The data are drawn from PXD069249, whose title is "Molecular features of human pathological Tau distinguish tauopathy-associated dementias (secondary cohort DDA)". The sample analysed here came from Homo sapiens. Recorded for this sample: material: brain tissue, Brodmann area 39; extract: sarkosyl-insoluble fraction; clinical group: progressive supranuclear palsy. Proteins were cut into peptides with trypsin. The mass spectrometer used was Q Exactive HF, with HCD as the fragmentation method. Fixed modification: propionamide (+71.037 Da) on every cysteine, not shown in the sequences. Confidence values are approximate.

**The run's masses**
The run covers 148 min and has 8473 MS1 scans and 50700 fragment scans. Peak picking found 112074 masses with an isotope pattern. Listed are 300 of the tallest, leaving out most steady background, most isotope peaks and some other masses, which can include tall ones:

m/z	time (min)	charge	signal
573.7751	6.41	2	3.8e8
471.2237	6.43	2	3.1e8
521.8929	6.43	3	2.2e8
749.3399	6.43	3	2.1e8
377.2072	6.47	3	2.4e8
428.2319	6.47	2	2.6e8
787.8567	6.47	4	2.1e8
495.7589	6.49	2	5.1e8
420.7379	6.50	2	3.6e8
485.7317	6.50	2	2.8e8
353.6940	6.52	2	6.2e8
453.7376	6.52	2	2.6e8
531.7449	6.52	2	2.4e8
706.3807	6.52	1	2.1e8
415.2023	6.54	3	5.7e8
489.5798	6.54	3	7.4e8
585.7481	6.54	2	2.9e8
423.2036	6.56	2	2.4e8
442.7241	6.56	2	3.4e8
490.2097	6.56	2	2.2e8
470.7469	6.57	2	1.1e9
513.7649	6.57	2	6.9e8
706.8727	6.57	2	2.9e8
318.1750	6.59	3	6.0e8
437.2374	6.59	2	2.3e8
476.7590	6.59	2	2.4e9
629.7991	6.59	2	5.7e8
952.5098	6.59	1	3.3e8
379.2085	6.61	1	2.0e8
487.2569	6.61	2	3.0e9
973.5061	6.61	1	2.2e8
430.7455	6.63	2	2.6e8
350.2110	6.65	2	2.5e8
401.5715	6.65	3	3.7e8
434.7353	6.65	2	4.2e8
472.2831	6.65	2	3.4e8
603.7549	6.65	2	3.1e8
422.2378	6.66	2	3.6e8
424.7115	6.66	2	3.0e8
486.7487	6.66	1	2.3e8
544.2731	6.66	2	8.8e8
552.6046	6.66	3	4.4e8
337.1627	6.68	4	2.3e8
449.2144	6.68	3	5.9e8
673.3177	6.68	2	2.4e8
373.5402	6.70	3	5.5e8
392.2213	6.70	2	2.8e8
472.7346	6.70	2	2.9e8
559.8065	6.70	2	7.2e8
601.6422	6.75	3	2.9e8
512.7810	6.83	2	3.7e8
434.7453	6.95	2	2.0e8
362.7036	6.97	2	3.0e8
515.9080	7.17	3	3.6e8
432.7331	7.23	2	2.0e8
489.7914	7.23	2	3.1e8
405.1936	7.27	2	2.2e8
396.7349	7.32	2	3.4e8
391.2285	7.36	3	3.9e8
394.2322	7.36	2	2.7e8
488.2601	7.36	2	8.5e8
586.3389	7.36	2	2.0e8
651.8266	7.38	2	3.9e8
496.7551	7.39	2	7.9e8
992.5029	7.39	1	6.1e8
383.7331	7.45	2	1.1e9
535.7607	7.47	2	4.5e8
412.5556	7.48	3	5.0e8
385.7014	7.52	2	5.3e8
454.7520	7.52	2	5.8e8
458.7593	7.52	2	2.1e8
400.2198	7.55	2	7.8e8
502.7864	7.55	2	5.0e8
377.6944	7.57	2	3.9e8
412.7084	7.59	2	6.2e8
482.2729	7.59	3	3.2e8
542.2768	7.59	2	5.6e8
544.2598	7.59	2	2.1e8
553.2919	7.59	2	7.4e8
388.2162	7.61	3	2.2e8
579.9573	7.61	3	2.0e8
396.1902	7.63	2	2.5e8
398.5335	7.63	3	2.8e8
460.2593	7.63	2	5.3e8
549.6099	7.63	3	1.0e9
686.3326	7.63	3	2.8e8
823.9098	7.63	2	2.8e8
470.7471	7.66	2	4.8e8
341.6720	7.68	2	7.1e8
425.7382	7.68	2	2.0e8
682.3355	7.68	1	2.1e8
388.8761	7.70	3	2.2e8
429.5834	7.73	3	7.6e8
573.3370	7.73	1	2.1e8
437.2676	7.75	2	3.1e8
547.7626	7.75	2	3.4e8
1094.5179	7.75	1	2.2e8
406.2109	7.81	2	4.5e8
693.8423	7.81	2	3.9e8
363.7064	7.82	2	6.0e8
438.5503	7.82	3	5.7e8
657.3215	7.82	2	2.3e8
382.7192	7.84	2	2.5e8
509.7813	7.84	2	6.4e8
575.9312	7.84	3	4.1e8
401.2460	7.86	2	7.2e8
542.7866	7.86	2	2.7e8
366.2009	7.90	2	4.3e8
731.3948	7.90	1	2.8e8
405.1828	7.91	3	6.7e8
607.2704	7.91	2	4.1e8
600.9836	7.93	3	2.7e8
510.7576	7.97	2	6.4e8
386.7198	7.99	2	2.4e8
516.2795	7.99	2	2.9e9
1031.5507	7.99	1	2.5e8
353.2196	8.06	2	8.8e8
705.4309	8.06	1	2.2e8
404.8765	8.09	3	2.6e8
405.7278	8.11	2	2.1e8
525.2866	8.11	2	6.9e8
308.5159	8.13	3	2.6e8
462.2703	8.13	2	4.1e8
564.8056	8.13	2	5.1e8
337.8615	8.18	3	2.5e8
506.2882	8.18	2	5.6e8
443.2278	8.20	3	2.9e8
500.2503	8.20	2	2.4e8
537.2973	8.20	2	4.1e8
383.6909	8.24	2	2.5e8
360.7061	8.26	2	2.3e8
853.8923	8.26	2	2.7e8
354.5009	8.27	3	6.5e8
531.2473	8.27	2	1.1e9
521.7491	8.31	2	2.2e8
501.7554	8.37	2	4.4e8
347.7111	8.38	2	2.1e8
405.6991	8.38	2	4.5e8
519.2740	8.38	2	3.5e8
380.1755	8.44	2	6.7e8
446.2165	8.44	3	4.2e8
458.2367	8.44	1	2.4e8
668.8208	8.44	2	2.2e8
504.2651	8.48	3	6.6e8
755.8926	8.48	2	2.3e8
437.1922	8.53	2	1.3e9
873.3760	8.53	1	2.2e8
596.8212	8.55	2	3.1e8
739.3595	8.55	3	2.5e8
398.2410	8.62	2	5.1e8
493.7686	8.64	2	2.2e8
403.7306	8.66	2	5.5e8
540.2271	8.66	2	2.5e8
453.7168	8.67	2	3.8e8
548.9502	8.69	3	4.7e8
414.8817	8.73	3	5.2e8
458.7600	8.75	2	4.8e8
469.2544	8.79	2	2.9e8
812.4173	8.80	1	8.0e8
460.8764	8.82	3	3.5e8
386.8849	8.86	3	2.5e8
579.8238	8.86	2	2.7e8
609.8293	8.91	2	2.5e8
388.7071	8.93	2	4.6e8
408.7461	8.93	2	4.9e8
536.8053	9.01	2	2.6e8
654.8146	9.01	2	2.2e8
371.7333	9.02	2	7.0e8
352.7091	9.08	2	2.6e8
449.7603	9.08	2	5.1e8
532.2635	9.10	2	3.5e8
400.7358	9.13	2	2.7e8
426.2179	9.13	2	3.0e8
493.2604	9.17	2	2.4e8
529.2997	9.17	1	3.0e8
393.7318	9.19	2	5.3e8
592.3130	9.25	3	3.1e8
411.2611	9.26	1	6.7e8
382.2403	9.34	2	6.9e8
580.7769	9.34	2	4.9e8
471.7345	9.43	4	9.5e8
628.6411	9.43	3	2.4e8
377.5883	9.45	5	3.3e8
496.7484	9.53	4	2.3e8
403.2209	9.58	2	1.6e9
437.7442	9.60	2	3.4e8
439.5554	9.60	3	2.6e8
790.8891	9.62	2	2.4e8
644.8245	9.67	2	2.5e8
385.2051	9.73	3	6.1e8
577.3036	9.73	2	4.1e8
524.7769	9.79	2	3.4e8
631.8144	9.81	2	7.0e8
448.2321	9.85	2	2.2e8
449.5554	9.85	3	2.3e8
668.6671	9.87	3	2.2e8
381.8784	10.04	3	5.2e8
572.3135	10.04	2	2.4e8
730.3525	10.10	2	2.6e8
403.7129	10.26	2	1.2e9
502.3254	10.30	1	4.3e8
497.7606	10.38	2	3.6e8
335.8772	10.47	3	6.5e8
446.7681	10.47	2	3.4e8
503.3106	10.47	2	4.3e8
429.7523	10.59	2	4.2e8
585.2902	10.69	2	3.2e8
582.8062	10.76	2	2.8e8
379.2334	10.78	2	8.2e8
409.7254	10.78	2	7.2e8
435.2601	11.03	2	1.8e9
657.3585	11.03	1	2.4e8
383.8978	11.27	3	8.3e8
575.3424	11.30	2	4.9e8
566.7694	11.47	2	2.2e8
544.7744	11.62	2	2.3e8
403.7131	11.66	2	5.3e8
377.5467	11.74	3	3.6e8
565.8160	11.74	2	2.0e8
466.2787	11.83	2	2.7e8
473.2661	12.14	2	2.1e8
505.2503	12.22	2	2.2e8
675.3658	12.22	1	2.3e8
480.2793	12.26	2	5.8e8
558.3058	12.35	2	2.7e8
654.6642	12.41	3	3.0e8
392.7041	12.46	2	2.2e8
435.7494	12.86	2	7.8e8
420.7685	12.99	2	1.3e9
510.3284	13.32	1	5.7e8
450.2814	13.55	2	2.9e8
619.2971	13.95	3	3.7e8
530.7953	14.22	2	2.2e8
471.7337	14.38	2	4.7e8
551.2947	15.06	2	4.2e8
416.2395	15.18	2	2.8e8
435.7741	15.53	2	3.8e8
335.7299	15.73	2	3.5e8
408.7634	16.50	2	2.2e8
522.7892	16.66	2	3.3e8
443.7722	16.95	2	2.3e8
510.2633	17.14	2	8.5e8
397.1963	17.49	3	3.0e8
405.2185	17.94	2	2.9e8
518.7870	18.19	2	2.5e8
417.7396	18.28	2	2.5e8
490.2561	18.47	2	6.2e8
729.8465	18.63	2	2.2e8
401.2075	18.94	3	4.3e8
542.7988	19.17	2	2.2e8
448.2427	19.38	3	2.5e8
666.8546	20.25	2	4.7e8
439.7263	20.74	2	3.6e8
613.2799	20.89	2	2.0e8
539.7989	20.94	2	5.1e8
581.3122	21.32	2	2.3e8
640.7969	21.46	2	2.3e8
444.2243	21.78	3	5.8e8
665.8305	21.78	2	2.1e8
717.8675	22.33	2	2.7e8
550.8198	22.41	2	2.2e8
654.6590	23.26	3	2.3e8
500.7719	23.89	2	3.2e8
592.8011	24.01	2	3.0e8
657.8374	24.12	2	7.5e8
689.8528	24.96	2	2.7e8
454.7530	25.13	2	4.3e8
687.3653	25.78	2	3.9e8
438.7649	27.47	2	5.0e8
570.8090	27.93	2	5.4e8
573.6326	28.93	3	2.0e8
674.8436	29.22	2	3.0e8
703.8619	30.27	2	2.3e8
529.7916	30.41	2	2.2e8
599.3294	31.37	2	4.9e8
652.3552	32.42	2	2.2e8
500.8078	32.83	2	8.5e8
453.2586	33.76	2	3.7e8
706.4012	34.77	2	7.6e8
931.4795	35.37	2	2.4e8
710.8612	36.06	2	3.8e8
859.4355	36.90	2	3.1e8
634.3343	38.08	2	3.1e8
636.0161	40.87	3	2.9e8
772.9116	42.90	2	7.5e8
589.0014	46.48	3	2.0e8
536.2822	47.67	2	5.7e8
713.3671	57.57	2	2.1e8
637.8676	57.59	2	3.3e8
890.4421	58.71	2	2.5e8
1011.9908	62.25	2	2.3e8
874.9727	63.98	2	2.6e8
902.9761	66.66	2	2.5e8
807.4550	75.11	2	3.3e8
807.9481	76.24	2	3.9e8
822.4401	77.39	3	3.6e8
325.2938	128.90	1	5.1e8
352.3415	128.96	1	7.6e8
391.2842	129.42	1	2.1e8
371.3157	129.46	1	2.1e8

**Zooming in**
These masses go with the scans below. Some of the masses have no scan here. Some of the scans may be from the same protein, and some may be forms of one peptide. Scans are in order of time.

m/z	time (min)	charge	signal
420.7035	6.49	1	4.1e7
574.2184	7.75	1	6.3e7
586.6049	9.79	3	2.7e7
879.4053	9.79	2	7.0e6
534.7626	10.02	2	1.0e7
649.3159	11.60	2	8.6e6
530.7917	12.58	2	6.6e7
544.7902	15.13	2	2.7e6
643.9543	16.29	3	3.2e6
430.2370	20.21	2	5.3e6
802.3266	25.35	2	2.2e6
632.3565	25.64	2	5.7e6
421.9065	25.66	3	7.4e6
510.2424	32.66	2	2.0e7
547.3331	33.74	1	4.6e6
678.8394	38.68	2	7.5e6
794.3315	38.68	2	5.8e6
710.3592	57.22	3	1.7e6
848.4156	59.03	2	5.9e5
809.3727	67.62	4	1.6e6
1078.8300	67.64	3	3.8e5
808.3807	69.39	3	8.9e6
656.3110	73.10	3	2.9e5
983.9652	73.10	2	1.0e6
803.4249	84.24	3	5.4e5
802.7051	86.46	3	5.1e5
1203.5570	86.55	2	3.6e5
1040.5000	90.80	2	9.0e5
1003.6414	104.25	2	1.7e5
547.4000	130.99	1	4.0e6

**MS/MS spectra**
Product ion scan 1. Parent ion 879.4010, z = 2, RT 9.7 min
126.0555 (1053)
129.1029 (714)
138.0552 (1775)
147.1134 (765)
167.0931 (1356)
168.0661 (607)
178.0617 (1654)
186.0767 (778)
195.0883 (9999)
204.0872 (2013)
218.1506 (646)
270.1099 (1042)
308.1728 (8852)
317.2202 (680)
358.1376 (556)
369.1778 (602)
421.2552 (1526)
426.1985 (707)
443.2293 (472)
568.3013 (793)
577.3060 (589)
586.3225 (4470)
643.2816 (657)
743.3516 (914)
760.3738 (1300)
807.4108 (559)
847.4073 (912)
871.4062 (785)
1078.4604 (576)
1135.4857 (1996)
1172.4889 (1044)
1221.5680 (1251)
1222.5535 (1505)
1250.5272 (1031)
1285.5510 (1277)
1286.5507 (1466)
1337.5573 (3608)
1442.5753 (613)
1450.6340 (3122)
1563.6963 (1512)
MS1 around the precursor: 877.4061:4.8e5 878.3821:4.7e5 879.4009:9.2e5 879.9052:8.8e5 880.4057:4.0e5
Fragment assignments: {"147.1134": "y1", "218.1506": "y2", "317.2202": "y3", "586.3225": "y6", "760.3738": "y7", "847.4073": "y8", "1078.4604": "y10", "1135.4857": "y11", "1250.5272": "y12", "1337.5573": "y13", "1450.6340": "y14", "1563.6963": "y15", "195.0883": "b2", "308.1728": "b3", "421.2552": "b4", "369.1778": "b8^2+", "1172.4889": "b11", "129.1029": "y1-H2O", "568.3013": "y6-H2O", "743.3516": "y7-NH3", "167.0931": "a2", "270.1099": "PGD internal"}
Likeliest peptide: GHIISDGGCSCPGDVAK
Certainty: firm
Competing matches: n/a

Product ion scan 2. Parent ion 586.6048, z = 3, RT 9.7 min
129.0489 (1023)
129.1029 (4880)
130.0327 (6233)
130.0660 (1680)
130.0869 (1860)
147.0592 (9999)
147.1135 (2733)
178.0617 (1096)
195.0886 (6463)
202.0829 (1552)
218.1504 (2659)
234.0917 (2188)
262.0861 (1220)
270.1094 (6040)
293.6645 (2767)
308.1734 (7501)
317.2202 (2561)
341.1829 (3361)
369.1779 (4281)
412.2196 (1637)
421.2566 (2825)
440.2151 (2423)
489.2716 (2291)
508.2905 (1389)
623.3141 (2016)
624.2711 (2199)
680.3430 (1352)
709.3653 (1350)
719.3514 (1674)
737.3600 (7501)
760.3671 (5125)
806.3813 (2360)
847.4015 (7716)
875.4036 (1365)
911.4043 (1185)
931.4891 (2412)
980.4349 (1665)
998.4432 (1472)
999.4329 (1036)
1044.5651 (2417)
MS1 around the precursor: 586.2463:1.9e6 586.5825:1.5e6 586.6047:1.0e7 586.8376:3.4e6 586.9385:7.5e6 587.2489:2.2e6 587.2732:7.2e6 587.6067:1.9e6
Same neutral mass as scan 1, at another charge and at about the same time. The peaks in common include that scan's b2, b3, b4, y1, y2, y3, y7 and y8.
Fragment assignments: {"147.1135": "y1", "218.1504": "y2", "317.2202": "y3", "489.2716": "y5", "293.6645": "y6^2+", "760.3671": "y7", "847.4015": "y8", "195.0886": "b2", "308.1734": "b3", "421.2566": "b4", "508.2905": "b5", "623.3141": "b6", "680.3430": "b7", "737.3600": "b8", "911.4043": "b9", "998.4432": "b10", "129.1029": "y1-H2O", "130.0869": "y1-NH3", "719.3514": "b8-H2O", "980.4349": "b10-H2O", "709.3653": "a8", "234.0917": "CS-CO internal", "262.0861": "CS internal", "270.1094": "PGD internal", "369.1779": "PGDV internal", "440.2151": "PGDVA internal"}
Likeliest peptide: GHIISDGGCSCPGDVAK
Certainty: firm
Competing matches: n/a

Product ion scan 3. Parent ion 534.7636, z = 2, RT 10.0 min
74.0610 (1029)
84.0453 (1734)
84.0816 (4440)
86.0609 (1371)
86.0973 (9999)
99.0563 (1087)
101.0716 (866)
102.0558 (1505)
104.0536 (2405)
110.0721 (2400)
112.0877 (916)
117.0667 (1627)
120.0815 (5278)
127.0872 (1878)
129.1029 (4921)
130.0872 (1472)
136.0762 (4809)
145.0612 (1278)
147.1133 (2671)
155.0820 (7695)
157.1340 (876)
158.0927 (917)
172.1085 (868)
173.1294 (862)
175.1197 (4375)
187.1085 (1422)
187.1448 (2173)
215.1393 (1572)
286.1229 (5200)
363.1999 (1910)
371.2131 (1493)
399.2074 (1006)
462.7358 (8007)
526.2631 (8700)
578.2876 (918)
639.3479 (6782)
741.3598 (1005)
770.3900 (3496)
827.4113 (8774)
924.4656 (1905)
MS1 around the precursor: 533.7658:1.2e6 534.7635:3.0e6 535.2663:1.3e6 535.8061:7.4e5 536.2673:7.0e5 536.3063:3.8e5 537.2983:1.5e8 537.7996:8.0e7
Fragment assignments: {"175.1197": "y1", "363.1999": "y3", "526.2631": "y4", "639.3479": "y5", "770.3900": "y6", "827.4113": "y7", "924.4656": "y8", "462.7358": "y8^2+", "145.0612": "b2", "158.0927": "y1-NH3", "117.0667": "a2", "127.0872": "PG-CO internal", "155.0820": "PG internal", "286.1229": "PGM internal", "399.2074": "PGMI internal", "74.0610": "imm(T)", "86.0973": "imm(L/I)", "104.0536": "imm(M)", "112.0877": "imm(R-NH3)", "136.0762": "imm(Y)"}
Likeliest peptide: GSPGMIYSTR
Certainty: firm
Competing matches: n/a

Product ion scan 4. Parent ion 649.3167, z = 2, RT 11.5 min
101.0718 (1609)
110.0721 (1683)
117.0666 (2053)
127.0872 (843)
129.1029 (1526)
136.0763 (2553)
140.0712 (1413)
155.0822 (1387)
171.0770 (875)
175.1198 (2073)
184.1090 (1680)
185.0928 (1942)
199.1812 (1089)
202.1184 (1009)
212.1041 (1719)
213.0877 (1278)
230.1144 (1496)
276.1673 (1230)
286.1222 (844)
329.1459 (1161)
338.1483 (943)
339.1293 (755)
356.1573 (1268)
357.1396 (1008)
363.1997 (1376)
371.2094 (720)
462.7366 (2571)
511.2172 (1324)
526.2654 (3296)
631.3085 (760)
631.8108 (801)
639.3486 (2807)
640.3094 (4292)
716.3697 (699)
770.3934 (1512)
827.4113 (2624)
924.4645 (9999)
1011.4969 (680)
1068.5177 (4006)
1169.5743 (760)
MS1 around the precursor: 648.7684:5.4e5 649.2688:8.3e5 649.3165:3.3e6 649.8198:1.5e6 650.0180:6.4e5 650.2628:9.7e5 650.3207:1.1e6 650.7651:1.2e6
Relative to scan 3, the neutral mass is about 229.11 Da heavier. The peaks in common include that scan's y1, y3, y4, y5, y6, y7, y8 and y8^2+.
Fragment assignments: {"175.1198": "y1", "276.1673": "y2", "363.1997": "y3", "526.2654": "y4", "639.3486": "y5", "770.3934": "y6", "827.4113": "y7", "924.4645": "y8", "462.7366": "y8^2+", "1011.4969": "y9", "1068.5177": "y10", "1169.5743": "y11", "230.1144": "b2", "212.1041": "b2-H2O", "213.0877": "b2-NH3", "356.1573": "b4-H2O", "357.1396": "b4-NH3", "511.2172": "b6-NH3", "101.0718": "a1", "202.1184": "a2", "640.3094": "precursor-H2O^2+", "127.0872": "PG-CO internal", "155.0822": "PG internal", "185.0928": "SP internal", "286.1222": "PGM internal", "136.0763": "imm(Y)"}
Likeliest peptide: QTGSPGMIYSTR
Certainty: firm
Competing matches: n/a

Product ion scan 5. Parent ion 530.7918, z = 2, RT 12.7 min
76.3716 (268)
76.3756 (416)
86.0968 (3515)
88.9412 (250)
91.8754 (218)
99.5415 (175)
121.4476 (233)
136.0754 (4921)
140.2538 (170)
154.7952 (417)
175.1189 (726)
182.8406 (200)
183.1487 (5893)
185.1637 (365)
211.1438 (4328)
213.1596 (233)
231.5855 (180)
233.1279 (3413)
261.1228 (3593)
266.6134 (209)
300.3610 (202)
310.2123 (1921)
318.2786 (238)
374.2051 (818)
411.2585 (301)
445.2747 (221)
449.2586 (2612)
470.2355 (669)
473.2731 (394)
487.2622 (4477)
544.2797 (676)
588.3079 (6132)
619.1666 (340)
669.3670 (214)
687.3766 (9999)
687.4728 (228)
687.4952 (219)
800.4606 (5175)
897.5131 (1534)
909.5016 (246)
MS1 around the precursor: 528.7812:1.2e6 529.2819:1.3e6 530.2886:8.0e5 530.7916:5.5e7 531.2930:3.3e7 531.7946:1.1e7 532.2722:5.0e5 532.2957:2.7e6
Fragment assignments: {"175.1189": "y1", "487.2622": "y4", "588.3079": "y5", "687.3766": "y6", "800.4606": "y7", "897.5131": "y8", "449.2586": "y8^2+", "261.1228": "b2", "374.2051": "b3", "473.2731": "b4", "470.2355": "y4-NH3", "669.3670": "y6-H2O", "233.1279": "a2", "183.1487": "PI-CO internal", "185.1637": "IV-CO internal", "211.1438": "PI internal", "213.1596": "IV internal", "310.2123": "PIV internal", "411.2585": "PIVT internal", "86.0968": "imm(L/I)", "136.0754": "imm(Y)"}
Likeliest peptide: YPIVTPSQR
Certainty: firm
Competing matches: n/a

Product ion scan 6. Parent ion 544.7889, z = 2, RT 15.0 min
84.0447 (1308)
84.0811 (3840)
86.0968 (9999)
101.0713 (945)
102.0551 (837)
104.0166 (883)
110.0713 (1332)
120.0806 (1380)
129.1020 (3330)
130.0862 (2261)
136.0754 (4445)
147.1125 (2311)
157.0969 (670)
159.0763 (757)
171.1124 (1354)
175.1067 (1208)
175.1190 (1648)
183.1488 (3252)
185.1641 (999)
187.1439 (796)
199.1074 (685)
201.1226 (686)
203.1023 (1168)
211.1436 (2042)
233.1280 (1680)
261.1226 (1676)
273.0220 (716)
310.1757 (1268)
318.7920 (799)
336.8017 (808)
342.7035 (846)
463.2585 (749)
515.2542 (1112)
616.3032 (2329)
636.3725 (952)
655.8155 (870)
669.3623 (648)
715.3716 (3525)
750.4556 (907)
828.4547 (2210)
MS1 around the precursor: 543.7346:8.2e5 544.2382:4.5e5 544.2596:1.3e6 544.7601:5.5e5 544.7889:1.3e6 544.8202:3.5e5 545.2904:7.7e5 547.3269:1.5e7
Against scan 5, the neutral mass is about 27.99 Da heavier. The peaks in common include scan 5's b2 and y1. Moved by the same mass, divided by the ion's charge: scan 5's y4 to 515.2542, y5 to 616.3032, y6 to 715.3716, y7 to 828.4547, y8^2+ to 463.2585.
Fragment assignments: {"175.1190": "y1", "515.2542": "y4", "616.3032": "y5", "715.3716": "y6", "828.4547": "y7", "463.2585": "y8^2+", "261.1226": "b2", "233.1280": "a2", "171.1124": "TP-CO internal", "183.1488": "PI-CO internal", "199.1074": "TP internal", "201.1226": "VT internal", "211.1436": "PI internal", "84.0447": "imm(Q-NH3)", "86.0968": "imm(L/I)", "101.0713": "imm(Q)", "136.0754": "imm(Y)"}
Likeliest peptide: YPIVTPS(fo)QR
Certainty: good
Competing matches: n/a

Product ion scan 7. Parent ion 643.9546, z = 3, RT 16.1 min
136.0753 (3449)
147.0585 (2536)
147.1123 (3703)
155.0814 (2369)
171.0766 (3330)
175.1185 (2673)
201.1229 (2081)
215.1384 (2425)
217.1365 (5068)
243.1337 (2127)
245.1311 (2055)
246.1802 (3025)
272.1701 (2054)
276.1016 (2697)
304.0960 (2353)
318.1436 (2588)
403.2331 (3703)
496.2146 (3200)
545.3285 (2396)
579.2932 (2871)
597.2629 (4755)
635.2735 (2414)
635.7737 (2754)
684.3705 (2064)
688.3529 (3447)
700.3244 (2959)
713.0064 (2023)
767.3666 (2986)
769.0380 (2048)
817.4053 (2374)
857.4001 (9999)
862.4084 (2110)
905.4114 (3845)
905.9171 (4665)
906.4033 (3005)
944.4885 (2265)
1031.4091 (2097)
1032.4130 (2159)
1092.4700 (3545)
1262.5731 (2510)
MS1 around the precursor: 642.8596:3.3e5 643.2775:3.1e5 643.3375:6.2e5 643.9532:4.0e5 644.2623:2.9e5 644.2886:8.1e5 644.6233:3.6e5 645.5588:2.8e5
Fragment assignments: {"147.1123": "y1", "246.1802": "y2", "545.3285": "y5", "862.4084": "y8", "1092.4700": "y10", "1262.5731": "y12", "700.3244": "y13^2+", "304.0960": "b2", "147.0585": "a1", "276.1016": "a2"}
Likeliest peptide: CEVQHGIDDSS(fo)DAVEVK
Certainty: tentative
Competing matches: CEVQHGIDDS(fo)SDAVEVK - tentative
The peaks do not settle the modification site.

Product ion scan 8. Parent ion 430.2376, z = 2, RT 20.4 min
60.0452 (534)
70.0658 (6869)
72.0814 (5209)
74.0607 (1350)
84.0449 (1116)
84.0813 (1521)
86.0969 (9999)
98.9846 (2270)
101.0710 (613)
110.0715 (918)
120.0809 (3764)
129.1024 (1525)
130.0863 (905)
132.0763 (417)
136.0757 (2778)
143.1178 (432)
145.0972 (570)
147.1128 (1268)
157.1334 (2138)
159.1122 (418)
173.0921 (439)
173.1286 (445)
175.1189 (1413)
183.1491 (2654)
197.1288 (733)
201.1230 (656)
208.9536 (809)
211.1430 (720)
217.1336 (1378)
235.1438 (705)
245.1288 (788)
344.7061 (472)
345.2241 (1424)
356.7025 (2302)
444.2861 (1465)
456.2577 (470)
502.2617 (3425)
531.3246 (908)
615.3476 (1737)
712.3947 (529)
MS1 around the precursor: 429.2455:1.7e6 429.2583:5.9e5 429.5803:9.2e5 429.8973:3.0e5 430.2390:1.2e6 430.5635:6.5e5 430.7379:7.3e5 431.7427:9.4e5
Fragment assignments: {"175.1189": "y1", "502.2617": "y4", "615.3476": "y5", "712.3947": "y6", "356.7025": "y6^2+", "245.1288": "b2", "217.1336": "a2", "183.1491": "PI-CO internal", "211.1430": "PI internal", "70.0658": "imm(P)", "74.0607": "imm(T)", "84.0449": "imm(E-H2O)", "86.0969": "imm(L/I)", "120.0809": "imm(F)"}
Likeliest peptide: FPIETPR
Certainty: good
Competing matches: n/a

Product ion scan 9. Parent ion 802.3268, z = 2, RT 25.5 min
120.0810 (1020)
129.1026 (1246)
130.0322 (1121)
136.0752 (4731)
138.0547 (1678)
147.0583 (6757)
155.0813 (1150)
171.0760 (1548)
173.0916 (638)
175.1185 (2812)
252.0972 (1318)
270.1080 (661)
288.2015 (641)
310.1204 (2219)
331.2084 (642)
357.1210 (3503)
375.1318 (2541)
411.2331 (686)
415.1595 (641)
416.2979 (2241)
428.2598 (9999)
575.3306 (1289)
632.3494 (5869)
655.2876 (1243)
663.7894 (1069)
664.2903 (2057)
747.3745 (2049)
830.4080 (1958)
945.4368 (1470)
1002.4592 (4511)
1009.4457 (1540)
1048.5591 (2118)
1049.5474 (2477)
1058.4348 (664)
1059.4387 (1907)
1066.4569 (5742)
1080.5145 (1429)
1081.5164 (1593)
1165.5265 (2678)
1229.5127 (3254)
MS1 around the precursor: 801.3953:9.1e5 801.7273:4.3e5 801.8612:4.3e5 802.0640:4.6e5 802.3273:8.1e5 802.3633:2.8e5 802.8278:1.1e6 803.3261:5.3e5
Fragment assignments: {"175.1185": "y1", "331.2084": "y3", "428.2598": "y4", "575.3306": "y5", "632.3494": "y6", "747.3745": "y7", "1009.4457": "y9", "1066.4569": "y10", "1229.5127": "y11", "375.1318": "b3", "411.2331": "y4-NH3", "830.4080": "y8-CH4SO", "945.4368": "y9-CH4SO", "1002.4592": "y10-CH4SO", "1165.5265": "y11-CH4SO", "357.1210": "b3-H2O", "173.0916": "a2", "155.0813": "PG internal", "120.0810": "imm(F)", "136.0752": "imm(Y)"}
Likeliest peptide: EACYGDM(ox)DGFPGVR
Certainty: firm
Competing matches: n/a

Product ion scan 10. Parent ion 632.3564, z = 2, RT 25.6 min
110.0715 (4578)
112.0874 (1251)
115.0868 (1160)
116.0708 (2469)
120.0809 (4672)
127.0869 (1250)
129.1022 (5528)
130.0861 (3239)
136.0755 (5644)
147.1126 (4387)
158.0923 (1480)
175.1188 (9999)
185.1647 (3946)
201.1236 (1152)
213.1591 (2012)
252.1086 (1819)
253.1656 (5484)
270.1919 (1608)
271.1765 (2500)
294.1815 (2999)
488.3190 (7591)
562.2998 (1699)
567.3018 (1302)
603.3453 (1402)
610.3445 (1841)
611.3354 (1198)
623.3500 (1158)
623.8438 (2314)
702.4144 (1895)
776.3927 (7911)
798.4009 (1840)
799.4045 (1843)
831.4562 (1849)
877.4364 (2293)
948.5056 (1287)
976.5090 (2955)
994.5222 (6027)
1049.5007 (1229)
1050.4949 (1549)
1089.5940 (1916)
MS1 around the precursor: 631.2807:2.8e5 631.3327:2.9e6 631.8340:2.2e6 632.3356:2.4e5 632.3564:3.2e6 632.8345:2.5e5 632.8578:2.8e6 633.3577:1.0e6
Fragment assignments: {"175.1188": "y1", "488.3190": "y4", "603.3453": "y5", "702.4144": "y6", "831.4562": "y7", "994.5222": "y8", "270.1919": "b2", "562.2998": "b4", "776.3927": "b6", "877.4364": "b7", "976.5090": "b8", "1089.5940": "b9", "158.0923": "y1-NH3", "271.1765": "y2-NH3", "567.3018": "y9-NH3^2+", "253.1656": "b2-NH3", "623.3500": "precursor-H2O^2+", "623.8438": "precursor-NH3^2+", "185.1647": "VL-CO internal", "201.1236": "TV internal", "213.1591": "VL internal", "112.0874": "imm(R-NH3)", "136.0755": "imm(Y)"}
Likeliest peptide: LRYEVDTVLR
Certainty: firm
Competing matches: n/a

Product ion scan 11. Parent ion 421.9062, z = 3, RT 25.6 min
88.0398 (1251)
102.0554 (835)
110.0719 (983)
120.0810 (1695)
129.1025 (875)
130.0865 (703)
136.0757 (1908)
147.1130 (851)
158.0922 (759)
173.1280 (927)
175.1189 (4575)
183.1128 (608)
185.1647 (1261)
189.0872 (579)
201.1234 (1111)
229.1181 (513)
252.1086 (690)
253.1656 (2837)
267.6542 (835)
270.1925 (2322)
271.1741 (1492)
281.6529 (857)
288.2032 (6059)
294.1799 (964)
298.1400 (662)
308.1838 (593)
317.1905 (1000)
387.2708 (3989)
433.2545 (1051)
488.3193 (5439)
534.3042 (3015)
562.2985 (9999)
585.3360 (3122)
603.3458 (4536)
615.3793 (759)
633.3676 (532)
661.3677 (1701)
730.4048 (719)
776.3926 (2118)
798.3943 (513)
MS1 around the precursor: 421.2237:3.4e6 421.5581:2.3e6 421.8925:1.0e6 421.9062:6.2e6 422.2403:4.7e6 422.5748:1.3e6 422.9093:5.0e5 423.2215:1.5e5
The same neutral mass as scan 10, at another charge and at about the same time. The peaks in common include scan 10's b2, b4, b6, y1, y4 and y5.
Fragment assignments: {"175.1189": "y1", "288.2032": "y2", "387.2708": "y3", "488.3193": "y4", "603.3458": "y5", "270.1925": "b2", "433.2545": "b3", "562.2985": "b4", "281.6529": "b4^2+", "661.3677": "b5", "776.3926": "b6", "158.0922": "y1-NH3", "271.1741": "y2-NH3", "585.3360": "y5-H2O", "253.1656": "b2-NH3", "534.3042": "a4", "633.3676": "a5", "173.1280": "TV-CO internal", "183.1128": "TV-H2O internal", "201.1234": "TV internal", "229.1181": "EV internal", "88.0398": "imm(D)", "102.0554": "imm(E)", "136.0757": "imm(Y)"}
Likeliest peptide: LRYEVDTVLR
Certainty: firm
Competing matches: n/a

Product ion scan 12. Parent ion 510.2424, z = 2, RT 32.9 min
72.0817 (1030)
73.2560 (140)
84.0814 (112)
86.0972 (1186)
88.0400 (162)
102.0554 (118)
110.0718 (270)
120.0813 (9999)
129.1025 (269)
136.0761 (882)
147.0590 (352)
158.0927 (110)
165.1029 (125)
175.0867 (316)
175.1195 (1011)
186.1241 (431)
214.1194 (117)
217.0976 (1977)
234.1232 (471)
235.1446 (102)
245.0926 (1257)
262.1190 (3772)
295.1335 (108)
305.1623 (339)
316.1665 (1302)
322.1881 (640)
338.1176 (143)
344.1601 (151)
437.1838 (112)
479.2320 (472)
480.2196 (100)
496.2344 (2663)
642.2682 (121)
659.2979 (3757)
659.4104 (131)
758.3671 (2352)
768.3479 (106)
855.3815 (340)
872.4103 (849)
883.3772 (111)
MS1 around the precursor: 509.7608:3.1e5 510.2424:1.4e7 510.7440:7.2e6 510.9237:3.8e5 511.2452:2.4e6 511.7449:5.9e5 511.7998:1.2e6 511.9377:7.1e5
Fragment assignments: {"175.1195": "y1", "322.1881": "y2", "496.2344": "y3", "659.2979": "y4", "758.3671": "y5", "872.4103": "y6", "262.1190": "b2", "158.0927": "y1-NH3", "305.1623": "y2-NH3", "642.2682": "y4-NH3", "855.3815": "y6-NH3", "245.0926": "b2-NH3", "344.1601": "b3-NH3", "234.1232": "a2", "186.1241": "NV-CO internal", "214.1194": "NV internal", "338.1176": "YC internal", "437.1838": "VYC internal", "72.0817": "imm(V)", "120.0813": "imm(F)", "136.0761": "imm(Y)"}
Likeliest peptide: FNVYCFR
Certainty: firm
Competing matches: n/a

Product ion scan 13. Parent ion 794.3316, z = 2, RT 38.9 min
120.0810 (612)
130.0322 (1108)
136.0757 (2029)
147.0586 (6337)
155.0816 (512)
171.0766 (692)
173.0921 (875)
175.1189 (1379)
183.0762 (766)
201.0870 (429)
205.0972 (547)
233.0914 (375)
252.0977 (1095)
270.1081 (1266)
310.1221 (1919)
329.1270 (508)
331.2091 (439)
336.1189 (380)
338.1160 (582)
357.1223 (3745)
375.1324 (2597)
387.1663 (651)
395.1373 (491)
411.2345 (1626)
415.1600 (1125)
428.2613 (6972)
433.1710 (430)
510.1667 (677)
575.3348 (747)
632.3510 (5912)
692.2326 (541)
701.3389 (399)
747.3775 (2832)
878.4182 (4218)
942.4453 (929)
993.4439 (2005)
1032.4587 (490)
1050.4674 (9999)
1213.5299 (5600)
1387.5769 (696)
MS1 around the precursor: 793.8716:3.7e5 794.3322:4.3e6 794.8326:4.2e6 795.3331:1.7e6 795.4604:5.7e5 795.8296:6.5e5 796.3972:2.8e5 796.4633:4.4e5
Relative to scan 9, the neutral mass is about 15.99 Da lighter. Recurring here: scan 9's b3, y1, y3, y4, y5, y6 and y7. Moved by the same mass: scan 9's y9 to 993.4439, y10 to 1050.4674, y11 to 1213.5299.
Fragment assignments: {"175.1189": "y1", "331.2091": "y3", "428.2613": "y4", "575.3348": "y5", "632.3510": "y6", "747.3775": "y7", "878.4182": "y8", "993.4439": "y9", "1050.4674": "y10", "1213.5299": "y11", "1387.5769": "y12", "201.0870": "b2", "375.1324": "b3", "411.2345": "y4-NH3", "1032.4587": "y10-H2O", "183.0762": "b2-H2O", "357.1223": "b3-H2O", "692.2326": "b6-H2O", "173.0921": "a2", "155.0816": "PG internal", "205.0972": "GF internal", "310.1221": "CY-CO internal", "336.1189": "YGD internal", "338.1160": "CY internal", "395.1373": "CYG internal", "510.1667": "CYGD internal", "120.0810": "imm(F)", "136.0757": "imm(Y)"}
Likeliest peptide: EACYGDMDGFPGVR
Certainty: firm
Competing matches: n/a

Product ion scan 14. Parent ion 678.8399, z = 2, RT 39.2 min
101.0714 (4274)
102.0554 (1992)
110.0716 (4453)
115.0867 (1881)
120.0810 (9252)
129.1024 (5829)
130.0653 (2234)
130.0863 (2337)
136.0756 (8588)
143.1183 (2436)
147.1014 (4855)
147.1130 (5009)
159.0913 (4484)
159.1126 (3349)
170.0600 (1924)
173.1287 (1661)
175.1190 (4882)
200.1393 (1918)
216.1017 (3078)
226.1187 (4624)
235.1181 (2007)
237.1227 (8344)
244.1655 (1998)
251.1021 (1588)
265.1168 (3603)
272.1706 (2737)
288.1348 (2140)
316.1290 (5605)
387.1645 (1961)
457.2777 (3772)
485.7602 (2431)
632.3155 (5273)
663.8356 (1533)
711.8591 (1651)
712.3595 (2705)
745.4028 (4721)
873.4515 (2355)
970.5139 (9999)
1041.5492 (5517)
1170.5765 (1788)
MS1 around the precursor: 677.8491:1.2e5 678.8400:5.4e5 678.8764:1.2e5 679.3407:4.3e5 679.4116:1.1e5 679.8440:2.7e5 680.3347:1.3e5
Fragment assignments: {"175.1190": "y1", "272.1706": "y2", "632.3155": "y5", "745.4028": "y6", "873.4515": "y7", "970.5139": "y8", "485.7602": "y8^2+", "1041.5492": "y9", "1170.5765": "y10", "316.1290": "b2", "387.1645": "b3", "288.1348": "a2", "101.0714": "imm(Q)", "102.0554": "imm(E)", "159.0913": "imm(W)"}
Likeliest peptide: WEAPQISCVPR
Certainty: firm
Competing matches: n/a

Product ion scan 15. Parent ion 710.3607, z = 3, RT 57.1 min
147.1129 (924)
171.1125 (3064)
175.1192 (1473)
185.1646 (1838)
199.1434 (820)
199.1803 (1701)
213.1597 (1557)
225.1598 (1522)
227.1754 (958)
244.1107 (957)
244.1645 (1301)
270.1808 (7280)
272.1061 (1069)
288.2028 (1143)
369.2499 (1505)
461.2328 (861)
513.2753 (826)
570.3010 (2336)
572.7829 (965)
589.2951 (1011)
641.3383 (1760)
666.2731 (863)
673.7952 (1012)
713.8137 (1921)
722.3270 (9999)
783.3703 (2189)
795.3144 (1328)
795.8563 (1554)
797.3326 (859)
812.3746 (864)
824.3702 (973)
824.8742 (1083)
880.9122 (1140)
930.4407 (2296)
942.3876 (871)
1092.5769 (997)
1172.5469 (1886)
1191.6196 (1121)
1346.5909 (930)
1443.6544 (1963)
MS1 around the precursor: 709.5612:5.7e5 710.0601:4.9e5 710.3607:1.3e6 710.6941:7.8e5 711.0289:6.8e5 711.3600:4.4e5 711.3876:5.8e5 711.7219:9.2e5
Fragment assignments: {"147.1129": "y1", "461.2328": "y4", "589.2951": "y5", "783.3703": "y7", "930.4407": "y8", "1172.5469": "y10", "1346.5909": "y11", "673.7952": "y11^2+", "1443.6544": "y12", "722.3270": "y12^2+", "795.8563": "y13^2+", "824.3702": "y14^2+", "880.9122": "y15^2+", "171.1125": "b2", "270.1808": "b3", "369.2499": "b4", "713.8137": "y12-NH3^2+", "185.1646": "LV-CO internal", "199.1434": "VV internal", "213.1597": "LV internal", "244.1107": "PC-CO internal", "272.1061": "PC internal", "824.8742": "y14^2+ M+1"}
Likeliest peptide: GLVVLGFPCNQFGHQENAK
Certainty: firm
Competing matches: n/a

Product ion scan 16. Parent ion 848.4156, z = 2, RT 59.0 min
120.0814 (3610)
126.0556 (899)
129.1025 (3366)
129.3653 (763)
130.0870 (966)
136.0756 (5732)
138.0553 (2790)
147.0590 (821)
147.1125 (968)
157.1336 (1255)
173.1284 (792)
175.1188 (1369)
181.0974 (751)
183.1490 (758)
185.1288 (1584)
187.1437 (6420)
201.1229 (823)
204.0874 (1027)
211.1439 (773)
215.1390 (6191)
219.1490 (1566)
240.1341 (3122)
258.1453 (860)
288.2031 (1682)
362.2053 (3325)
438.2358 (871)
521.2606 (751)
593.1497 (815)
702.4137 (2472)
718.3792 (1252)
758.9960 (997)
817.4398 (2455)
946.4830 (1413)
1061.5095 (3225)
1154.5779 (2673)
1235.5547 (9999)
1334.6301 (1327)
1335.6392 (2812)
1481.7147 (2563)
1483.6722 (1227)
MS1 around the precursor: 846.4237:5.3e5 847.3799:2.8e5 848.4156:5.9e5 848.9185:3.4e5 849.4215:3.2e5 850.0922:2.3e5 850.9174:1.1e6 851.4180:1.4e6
Fragment assignments: {"175.1188": "y1", "288.2031": "y2", "702.4137": "y6", "817.4398": "y7", "946.4830": "y8", "1061.5095": "y9", "1235.5547": "y10", "1334.6301": "y11", "215.1390": "b2", "362.2053": "b3", "187.1437": "a2", "120.0814": "imm(F)"}
Likeliest peptide: TIFVCDEDATLELR
Certainty: firm
Competing matches: n/a

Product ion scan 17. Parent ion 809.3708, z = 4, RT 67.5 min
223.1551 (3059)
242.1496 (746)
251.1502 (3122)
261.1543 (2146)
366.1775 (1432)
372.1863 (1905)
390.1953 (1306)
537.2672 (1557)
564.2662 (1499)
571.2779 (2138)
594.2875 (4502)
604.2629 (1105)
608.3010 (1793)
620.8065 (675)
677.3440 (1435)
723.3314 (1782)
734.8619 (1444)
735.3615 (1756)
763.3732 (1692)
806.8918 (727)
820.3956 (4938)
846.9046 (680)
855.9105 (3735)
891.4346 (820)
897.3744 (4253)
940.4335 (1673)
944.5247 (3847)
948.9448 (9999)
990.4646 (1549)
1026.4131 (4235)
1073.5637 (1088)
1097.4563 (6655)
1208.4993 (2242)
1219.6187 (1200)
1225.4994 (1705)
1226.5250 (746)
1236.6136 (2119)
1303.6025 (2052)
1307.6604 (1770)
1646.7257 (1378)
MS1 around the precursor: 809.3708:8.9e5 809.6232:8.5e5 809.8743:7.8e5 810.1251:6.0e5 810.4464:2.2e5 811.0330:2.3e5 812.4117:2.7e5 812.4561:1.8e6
Fragment assignments: {"261.1543": "y2", "390.1953": "y3", "537.2672": "y4", "608.3010": "y5", "723.3314": "y6", "897.3744": "y7", "1026.4131": "y8", "1097.4563": "y9", "251.1502": "b2", "366.1775": "b3", "594.2875": "b5", "990.4646": "b9", "564.2662": "b10^2+", "620.8065": "b11^2+", "677.3440": "b12^2+", "734.8619": "b13^2+", "763.3732": "b14^2+", "820.3956": "b15^2+", "855.9105": "b16^2+", "891.4346": "b17^2+", "948.9448": "b18^2+", "372.1863": "y3-H2O", "1208.4993": "y10-NH3", "604.2629": "y10-H2O^2+", "846.9046": "b16-H2O^2+", "940.4335": "b18-NH3^2+", "223.1551": "a2", "242.1496": "LQ internal", "735.3615": "b13^2+ M+1"}
Likeliest peptide: HIDIDPNNAHILDGNAADLQAECDAFENK
Certainty: good
Competing matches: n/a

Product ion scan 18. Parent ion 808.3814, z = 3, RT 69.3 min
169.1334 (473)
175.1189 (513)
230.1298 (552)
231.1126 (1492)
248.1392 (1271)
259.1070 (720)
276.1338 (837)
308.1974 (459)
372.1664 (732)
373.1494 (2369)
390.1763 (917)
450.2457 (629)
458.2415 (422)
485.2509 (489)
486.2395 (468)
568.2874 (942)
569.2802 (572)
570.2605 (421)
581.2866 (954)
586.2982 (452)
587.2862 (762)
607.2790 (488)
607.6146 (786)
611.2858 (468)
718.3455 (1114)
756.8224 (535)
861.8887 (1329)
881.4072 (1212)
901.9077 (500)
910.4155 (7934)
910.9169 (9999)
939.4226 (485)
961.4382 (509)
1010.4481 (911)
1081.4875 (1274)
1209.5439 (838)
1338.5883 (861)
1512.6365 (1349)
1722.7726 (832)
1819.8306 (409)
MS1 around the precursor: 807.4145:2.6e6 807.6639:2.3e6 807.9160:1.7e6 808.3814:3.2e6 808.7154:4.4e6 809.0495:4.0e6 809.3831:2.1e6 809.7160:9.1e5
Fragment assignments: {"175.1189": "y1", "450.2457": "y3", "581.2866": "y4", "718.3455": "y5", "881.4072": "y6", "1010.4481": "y7", "1081.4875": "y8", "1209.5439": "y9", "1338.5883": "y10", "1512.6365": "y11", "756.8224": "y11^2+", "1722.7726": "y13", "861.8887": "y13^2+", "1819.8306": "y14", "910.4155": "y14^2+", "276.1338": "b2", "390.1763": "b3", "901.9077": "y14-NH3^2+", "259.1070": "b2-NH3", "372.1664": "b3-H2O", "373.1494": "b3-NH3", "485.2509": "b4-H2O", "486.2395": "b4-NH3", "586.2982": "b5-H2O", "587.2862": "b5-NH3", "248.1392": "a2", "308.1974": "PPI internal", "611.2858": "PPICE internal", "910.9169": "y14^2+ M+1"}
Likeliest peptide: QFNLTPPICEQAEYHMFQR
Certainty: firm
Competing matches: n/a

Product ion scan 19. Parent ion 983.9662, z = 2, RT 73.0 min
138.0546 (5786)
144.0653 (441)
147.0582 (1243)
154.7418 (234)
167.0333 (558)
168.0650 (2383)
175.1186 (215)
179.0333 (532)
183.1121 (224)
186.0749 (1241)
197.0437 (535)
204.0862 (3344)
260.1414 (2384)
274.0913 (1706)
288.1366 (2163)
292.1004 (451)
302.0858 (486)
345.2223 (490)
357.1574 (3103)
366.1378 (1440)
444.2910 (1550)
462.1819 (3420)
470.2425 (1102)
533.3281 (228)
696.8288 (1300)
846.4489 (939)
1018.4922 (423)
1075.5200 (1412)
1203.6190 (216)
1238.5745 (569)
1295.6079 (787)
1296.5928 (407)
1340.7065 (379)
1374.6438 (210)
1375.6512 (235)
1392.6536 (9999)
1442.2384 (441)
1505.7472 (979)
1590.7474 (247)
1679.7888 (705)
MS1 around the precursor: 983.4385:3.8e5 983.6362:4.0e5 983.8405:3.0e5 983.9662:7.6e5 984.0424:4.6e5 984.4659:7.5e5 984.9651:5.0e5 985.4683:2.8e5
Fragment assignments: {"175.1186": "y1", "345.2223": "y3", "444.2910": "y4", "846.4489": "y7", "1018.4922": "y9", "1075.5200": "y10", "1238.5745": "y11", "1295.6079": "y12", "1392.6536": "y13", "696.8288": "y13^2+", "1505.7472": "y14", "1679.7888": "y15", "288.1366": "b2", "462.1819": "b3", "1374.6438": "y13-H2O", "147.0582": "a1", "260.1414": "a2", "1375.6512": "y13-H2O M+1"}
Likeliest peptide: CLCLPGYGGDLCDVGLR
Certainty: firm
Competing matches: n/a

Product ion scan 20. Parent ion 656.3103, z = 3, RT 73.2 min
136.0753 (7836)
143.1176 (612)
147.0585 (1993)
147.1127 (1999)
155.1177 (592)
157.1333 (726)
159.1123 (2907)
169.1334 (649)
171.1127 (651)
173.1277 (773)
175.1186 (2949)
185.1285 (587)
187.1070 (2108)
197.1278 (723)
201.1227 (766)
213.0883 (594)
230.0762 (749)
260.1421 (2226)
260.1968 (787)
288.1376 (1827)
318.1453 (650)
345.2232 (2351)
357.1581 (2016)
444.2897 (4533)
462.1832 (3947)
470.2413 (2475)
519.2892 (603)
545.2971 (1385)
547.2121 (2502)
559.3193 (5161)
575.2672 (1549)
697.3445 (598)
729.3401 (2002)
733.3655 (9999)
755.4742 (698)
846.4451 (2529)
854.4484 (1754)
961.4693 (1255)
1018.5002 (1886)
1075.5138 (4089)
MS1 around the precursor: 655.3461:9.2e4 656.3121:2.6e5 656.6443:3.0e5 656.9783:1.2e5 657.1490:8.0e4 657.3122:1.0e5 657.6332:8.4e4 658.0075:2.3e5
Same neutral mass as scan 19, at another charge and at about the same time. The peaks in common include scan 19's b2, b3, y1, y3, y4, y7, y9 and y10.
Fragment assignments: {"175.1186": "y1", "345.2232": "y3", "444.2897": "y4", "559.3193": "y5", "733.3655": "y6", "846.4451": "y7", "961.4693": "y8", "1018.5002": "y9", "1075.5138": "y10", "288.1376": "b2", "462.1832": "b3", "575.2672": "b4", "729.3401": "b6", "147.0585": "a1", "260.1421": "a2", "143.1176": "GL-CO internal", "171.1127": "GL internal", "230.0762": "GGD internal", "318.1453": "PGY internal", "547.2121": "PGYGGD internal", "136.0753": "imm(Y)"}
Likeliest peptide: CLCLPGYGGDLCDVGLR
Certainty: firm
Competing matches: n/a

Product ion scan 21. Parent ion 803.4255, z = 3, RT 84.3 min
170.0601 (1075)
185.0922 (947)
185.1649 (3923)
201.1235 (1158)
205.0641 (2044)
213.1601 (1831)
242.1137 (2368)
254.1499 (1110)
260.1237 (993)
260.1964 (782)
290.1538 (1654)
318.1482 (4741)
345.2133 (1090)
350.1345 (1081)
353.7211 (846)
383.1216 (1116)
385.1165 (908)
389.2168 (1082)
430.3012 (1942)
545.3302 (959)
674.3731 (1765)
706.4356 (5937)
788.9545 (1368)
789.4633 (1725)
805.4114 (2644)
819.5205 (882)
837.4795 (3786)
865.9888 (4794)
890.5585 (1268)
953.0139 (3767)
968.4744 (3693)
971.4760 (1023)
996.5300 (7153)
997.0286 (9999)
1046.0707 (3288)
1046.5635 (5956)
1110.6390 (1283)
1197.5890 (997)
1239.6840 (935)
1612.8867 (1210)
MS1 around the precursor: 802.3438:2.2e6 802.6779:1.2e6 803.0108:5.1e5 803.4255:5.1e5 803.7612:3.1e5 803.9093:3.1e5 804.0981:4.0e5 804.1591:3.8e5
Fragment assignments: {"788.9545": "y14^2+", "837.4795": "y15^2+", "865.9888": "y16^2+", "953.0139": "y17^2+", "996.5300": "y18^2+", "1046.0707": "y19^2+", "205.0641": "b2", "318.1482": "b3", "254.1499": "b3-CH4SO", "290.1538": "a3", "789.4633": "y14^2+ M+1", "997.0286": "y18^2+ M+1", "1046.5635": "y19^2+ M+1"}
Likeliest peptide: M(ox)GLVSCGPPPELPLAQVFGRPR
Certainty: good
Competing matches: n/a

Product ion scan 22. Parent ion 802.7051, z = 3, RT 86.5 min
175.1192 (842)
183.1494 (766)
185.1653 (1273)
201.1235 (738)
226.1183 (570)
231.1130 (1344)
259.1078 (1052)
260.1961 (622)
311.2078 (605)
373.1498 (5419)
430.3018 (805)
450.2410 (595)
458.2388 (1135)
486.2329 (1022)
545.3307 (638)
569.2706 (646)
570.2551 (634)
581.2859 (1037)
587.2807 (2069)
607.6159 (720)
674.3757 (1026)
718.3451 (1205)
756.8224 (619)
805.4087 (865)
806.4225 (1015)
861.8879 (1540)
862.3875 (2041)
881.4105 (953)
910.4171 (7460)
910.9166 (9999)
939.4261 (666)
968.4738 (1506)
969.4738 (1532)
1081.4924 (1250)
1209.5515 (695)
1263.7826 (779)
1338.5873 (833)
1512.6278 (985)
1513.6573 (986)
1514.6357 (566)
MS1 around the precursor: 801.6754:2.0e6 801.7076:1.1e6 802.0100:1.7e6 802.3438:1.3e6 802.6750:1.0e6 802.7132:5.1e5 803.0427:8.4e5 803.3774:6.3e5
Relative to scan 18, the neutral mass is about 17.03 Da lighter. Recurring here: that scan's y6, y8, y9, y10, y11, y11^2+, y13^2+ and y14^2+. Shifted by that mass: that scan's b2 to 259.1078, b3 to 373.1498.
Fragment assignments: {"175.1192": "y1", "450.2410": "y3", "581.2859": "y4", "718.3451": "y5", "881.4105": "y6", "1081.4924": "y8", "1209.5515": "y9", "1338.5873": "y10", "1512.6278": "y11", "756.8224": "y11^2+", "861.8879": "y13^2+", "910.4171": "y14^2+", "259.1078": "b2", "373.1498": "b3", "486.2329": "b4", "587.2807": "b5", "569.2706": "b5-H2O", "570.2551": "b5-NH3", "231.1130": "a2", "458.2388": "a4", "862.3875": "y13^2+ M+1", "910.9166": "y14^2+ M+1"}
Likeliest peptide: (pyro)-QFNLTPPICEQAEYHMFQR
Certainty: firm
Competing matches: n/a

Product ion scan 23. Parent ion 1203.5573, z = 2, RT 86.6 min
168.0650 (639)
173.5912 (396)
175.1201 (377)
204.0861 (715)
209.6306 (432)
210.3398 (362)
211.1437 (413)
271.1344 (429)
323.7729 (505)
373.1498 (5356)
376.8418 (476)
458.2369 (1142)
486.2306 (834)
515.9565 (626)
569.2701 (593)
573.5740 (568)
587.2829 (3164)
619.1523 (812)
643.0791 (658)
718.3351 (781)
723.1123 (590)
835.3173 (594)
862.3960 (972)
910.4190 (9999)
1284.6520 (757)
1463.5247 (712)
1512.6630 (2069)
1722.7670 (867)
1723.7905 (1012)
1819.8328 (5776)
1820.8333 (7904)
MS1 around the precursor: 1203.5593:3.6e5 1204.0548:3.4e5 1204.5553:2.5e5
The same neutral mass as scan 22, in a different charge state and at about the same time. Recurring here: that scan's b3, b4, b5, y1, y5 and y14^2+.
Fragment assignments: {"175.1201": "y1", "718.3351": "y5", "1512.6630": "y11", "1722.7670": "y13", "1819.8328": "y14", "910.4190": "y14^2+", "373.1498": "b3", "486.2306": "b4", "587.2829": "b5", "569.2701": "b5-H2O", "458.2369": "a4", "211.1437": "PI internal", "1820.8333": "y14 M+1"}
Likeliest peptide: (pyro)-QFNLTPPICEQAEYHMFQR
Certainty: good
Competing matches: n/a

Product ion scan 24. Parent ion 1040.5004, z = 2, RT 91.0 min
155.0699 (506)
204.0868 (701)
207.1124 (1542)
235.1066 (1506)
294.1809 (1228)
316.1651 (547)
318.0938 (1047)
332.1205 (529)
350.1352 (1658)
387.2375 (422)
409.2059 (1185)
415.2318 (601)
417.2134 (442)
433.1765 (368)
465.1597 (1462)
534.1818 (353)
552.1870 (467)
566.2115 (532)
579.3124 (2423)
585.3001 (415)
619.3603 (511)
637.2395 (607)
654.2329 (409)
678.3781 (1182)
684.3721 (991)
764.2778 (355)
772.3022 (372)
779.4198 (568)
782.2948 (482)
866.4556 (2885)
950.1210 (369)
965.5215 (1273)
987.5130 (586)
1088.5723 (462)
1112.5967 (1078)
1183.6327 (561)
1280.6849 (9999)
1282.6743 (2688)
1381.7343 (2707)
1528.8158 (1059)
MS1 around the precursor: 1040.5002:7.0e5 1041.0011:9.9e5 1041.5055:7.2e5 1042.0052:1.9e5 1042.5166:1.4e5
Fragment assignments: {"294.1809": "y2", "409.2059": "y3", "579.3124": "y5", "678.3781": "y6", "779.4198": "y7", "866.4556": "y8", "965.5215": "y9", "1112.5967": "y10", "1183.6327": "y11", "1280.6849": "y12", "1381.7343": "y13", "1528.8158": "y14", "235.1066": "b2", "350.1352": "b3", "465.1597": "b4", "552.1870": "b5", "332.1205": "b3-H2O", "534.1818": "b5-H2O", "782.2948": "b7-H2O", "207.1124": "a2", "316.1651": "PAF internal", "318.0938": "DDS internal", "415.2318": "PAFV internal", "417.2134": "FTPA internal"}
Likeliest peptide: YADDSFTPAFVSTVGIDFK
Certainty: firm
Competing matches: n/a

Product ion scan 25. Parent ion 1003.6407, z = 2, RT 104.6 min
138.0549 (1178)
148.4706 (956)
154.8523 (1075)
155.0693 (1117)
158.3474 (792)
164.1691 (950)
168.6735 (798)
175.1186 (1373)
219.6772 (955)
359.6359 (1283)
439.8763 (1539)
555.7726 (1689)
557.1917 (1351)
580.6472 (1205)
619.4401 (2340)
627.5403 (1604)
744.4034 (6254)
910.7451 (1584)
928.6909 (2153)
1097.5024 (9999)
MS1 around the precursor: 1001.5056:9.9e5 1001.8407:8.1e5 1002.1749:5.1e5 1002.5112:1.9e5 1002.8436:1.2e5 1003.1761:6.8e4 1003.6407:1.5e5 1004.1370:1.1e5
Fragment assignments: none made
Likeliest peptide: no confident match

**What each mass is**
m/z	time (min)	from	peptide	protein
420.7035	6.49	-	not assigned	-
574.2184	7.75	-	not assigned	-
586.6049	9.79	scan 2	GHIISDGGCSCPGDVAK	GMPR2
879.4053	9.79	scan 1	GHIISDGGCSCPGDVAK	GMPR2
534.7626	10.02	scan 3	GSPGMIYSTR	KCNAB2
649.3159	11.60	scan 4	QTGSPGMIYSTR	KCNAB2
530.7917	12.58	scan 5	YPIVTPSQR	BCAN
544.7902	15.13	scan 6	YPIVTPS(fo)QR	BCAN
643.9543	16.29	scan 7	CEVQHGIDDSS(fo)DAVEVK (only a guess)	BCAN, if the peptide is right
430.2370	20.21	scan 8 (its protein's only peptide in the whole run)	FPIETPR	KCNK10 (rests on one peptide)
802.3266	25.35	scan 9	EACYGDM(ox)DGFPGVR	BCAN
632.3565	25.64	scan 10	LRYEVDTVLR	BCAN
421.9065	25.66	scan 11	LRYEVDTVLR	BCAN
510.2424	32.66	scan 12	FNVYCFR	BCAN
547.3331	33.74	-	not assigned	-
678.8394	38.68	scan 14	WEAPQISCVPR	BCAN
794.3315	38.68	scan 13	EACYGDMDGFPGVR	BCAN
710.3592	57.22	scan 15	GLVVLGFPCNQFGHQENAK	GPX1
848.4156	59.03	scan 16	TIFVCDEDATLELR	GNPDA2
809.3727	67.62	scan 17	HIDIDPNNAHILDGNAADLQAECDAFENK	GNPDA2
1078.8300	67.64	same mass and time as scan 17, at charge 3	HIDIDPNNAHILDGNAADLQAECDAFENK	GNPDA2
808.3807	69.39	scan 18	QFNLTPPICEQAEYHMFQR	KCNAB2
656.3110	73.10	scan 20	CLCLPGYGGDLCDVGLR	BCAN
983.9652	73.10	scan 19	CLCLPGYGGDLCDVGLR	BCAN
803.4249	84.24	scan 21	M(ox)GLVSCGPPPELPLAQVFGRPR	BCAN
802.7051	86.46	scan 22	(pyro)-QFNLTPPICEQAEYHMFQR	KCNAB2
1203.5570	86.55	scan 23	(pyro)-QFNLTPPICEQAEYHMFQR	KCNAB2
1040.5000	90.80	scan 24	YADDSFTPAFVSTVGIDFK	RAB3A (or a close relative)
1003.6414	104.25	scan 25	not assigned	-
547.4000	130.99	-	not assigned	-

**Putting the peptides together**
- Scans 3, 4, 18, 22 and 23: 3 peptides of Voltage-gated potassium channel subunit beta-2 (KCNAB2, Q13303). These scans cover residues 17-28 and 204-222 of its 367 residues.
- Scans 5, 6, 9, 10, 11, 12, 13, 14, 19, 20 and 21: 7 peptides of Brevican core protein (BCAN, Q96GW7). These scans cover residues 222-235, 313-321, 348-354, 670-686, 810-841 and 864-874 of its 911 residues. Scan 7 may belong here too.
- Scans 16 and 17: 2 peptides of Glucosamine-6-phosphate deaminase 2 (GNPDA2, Q8TDQ7). These scans cover residues 96-124 and 235-248 of its 276 residues.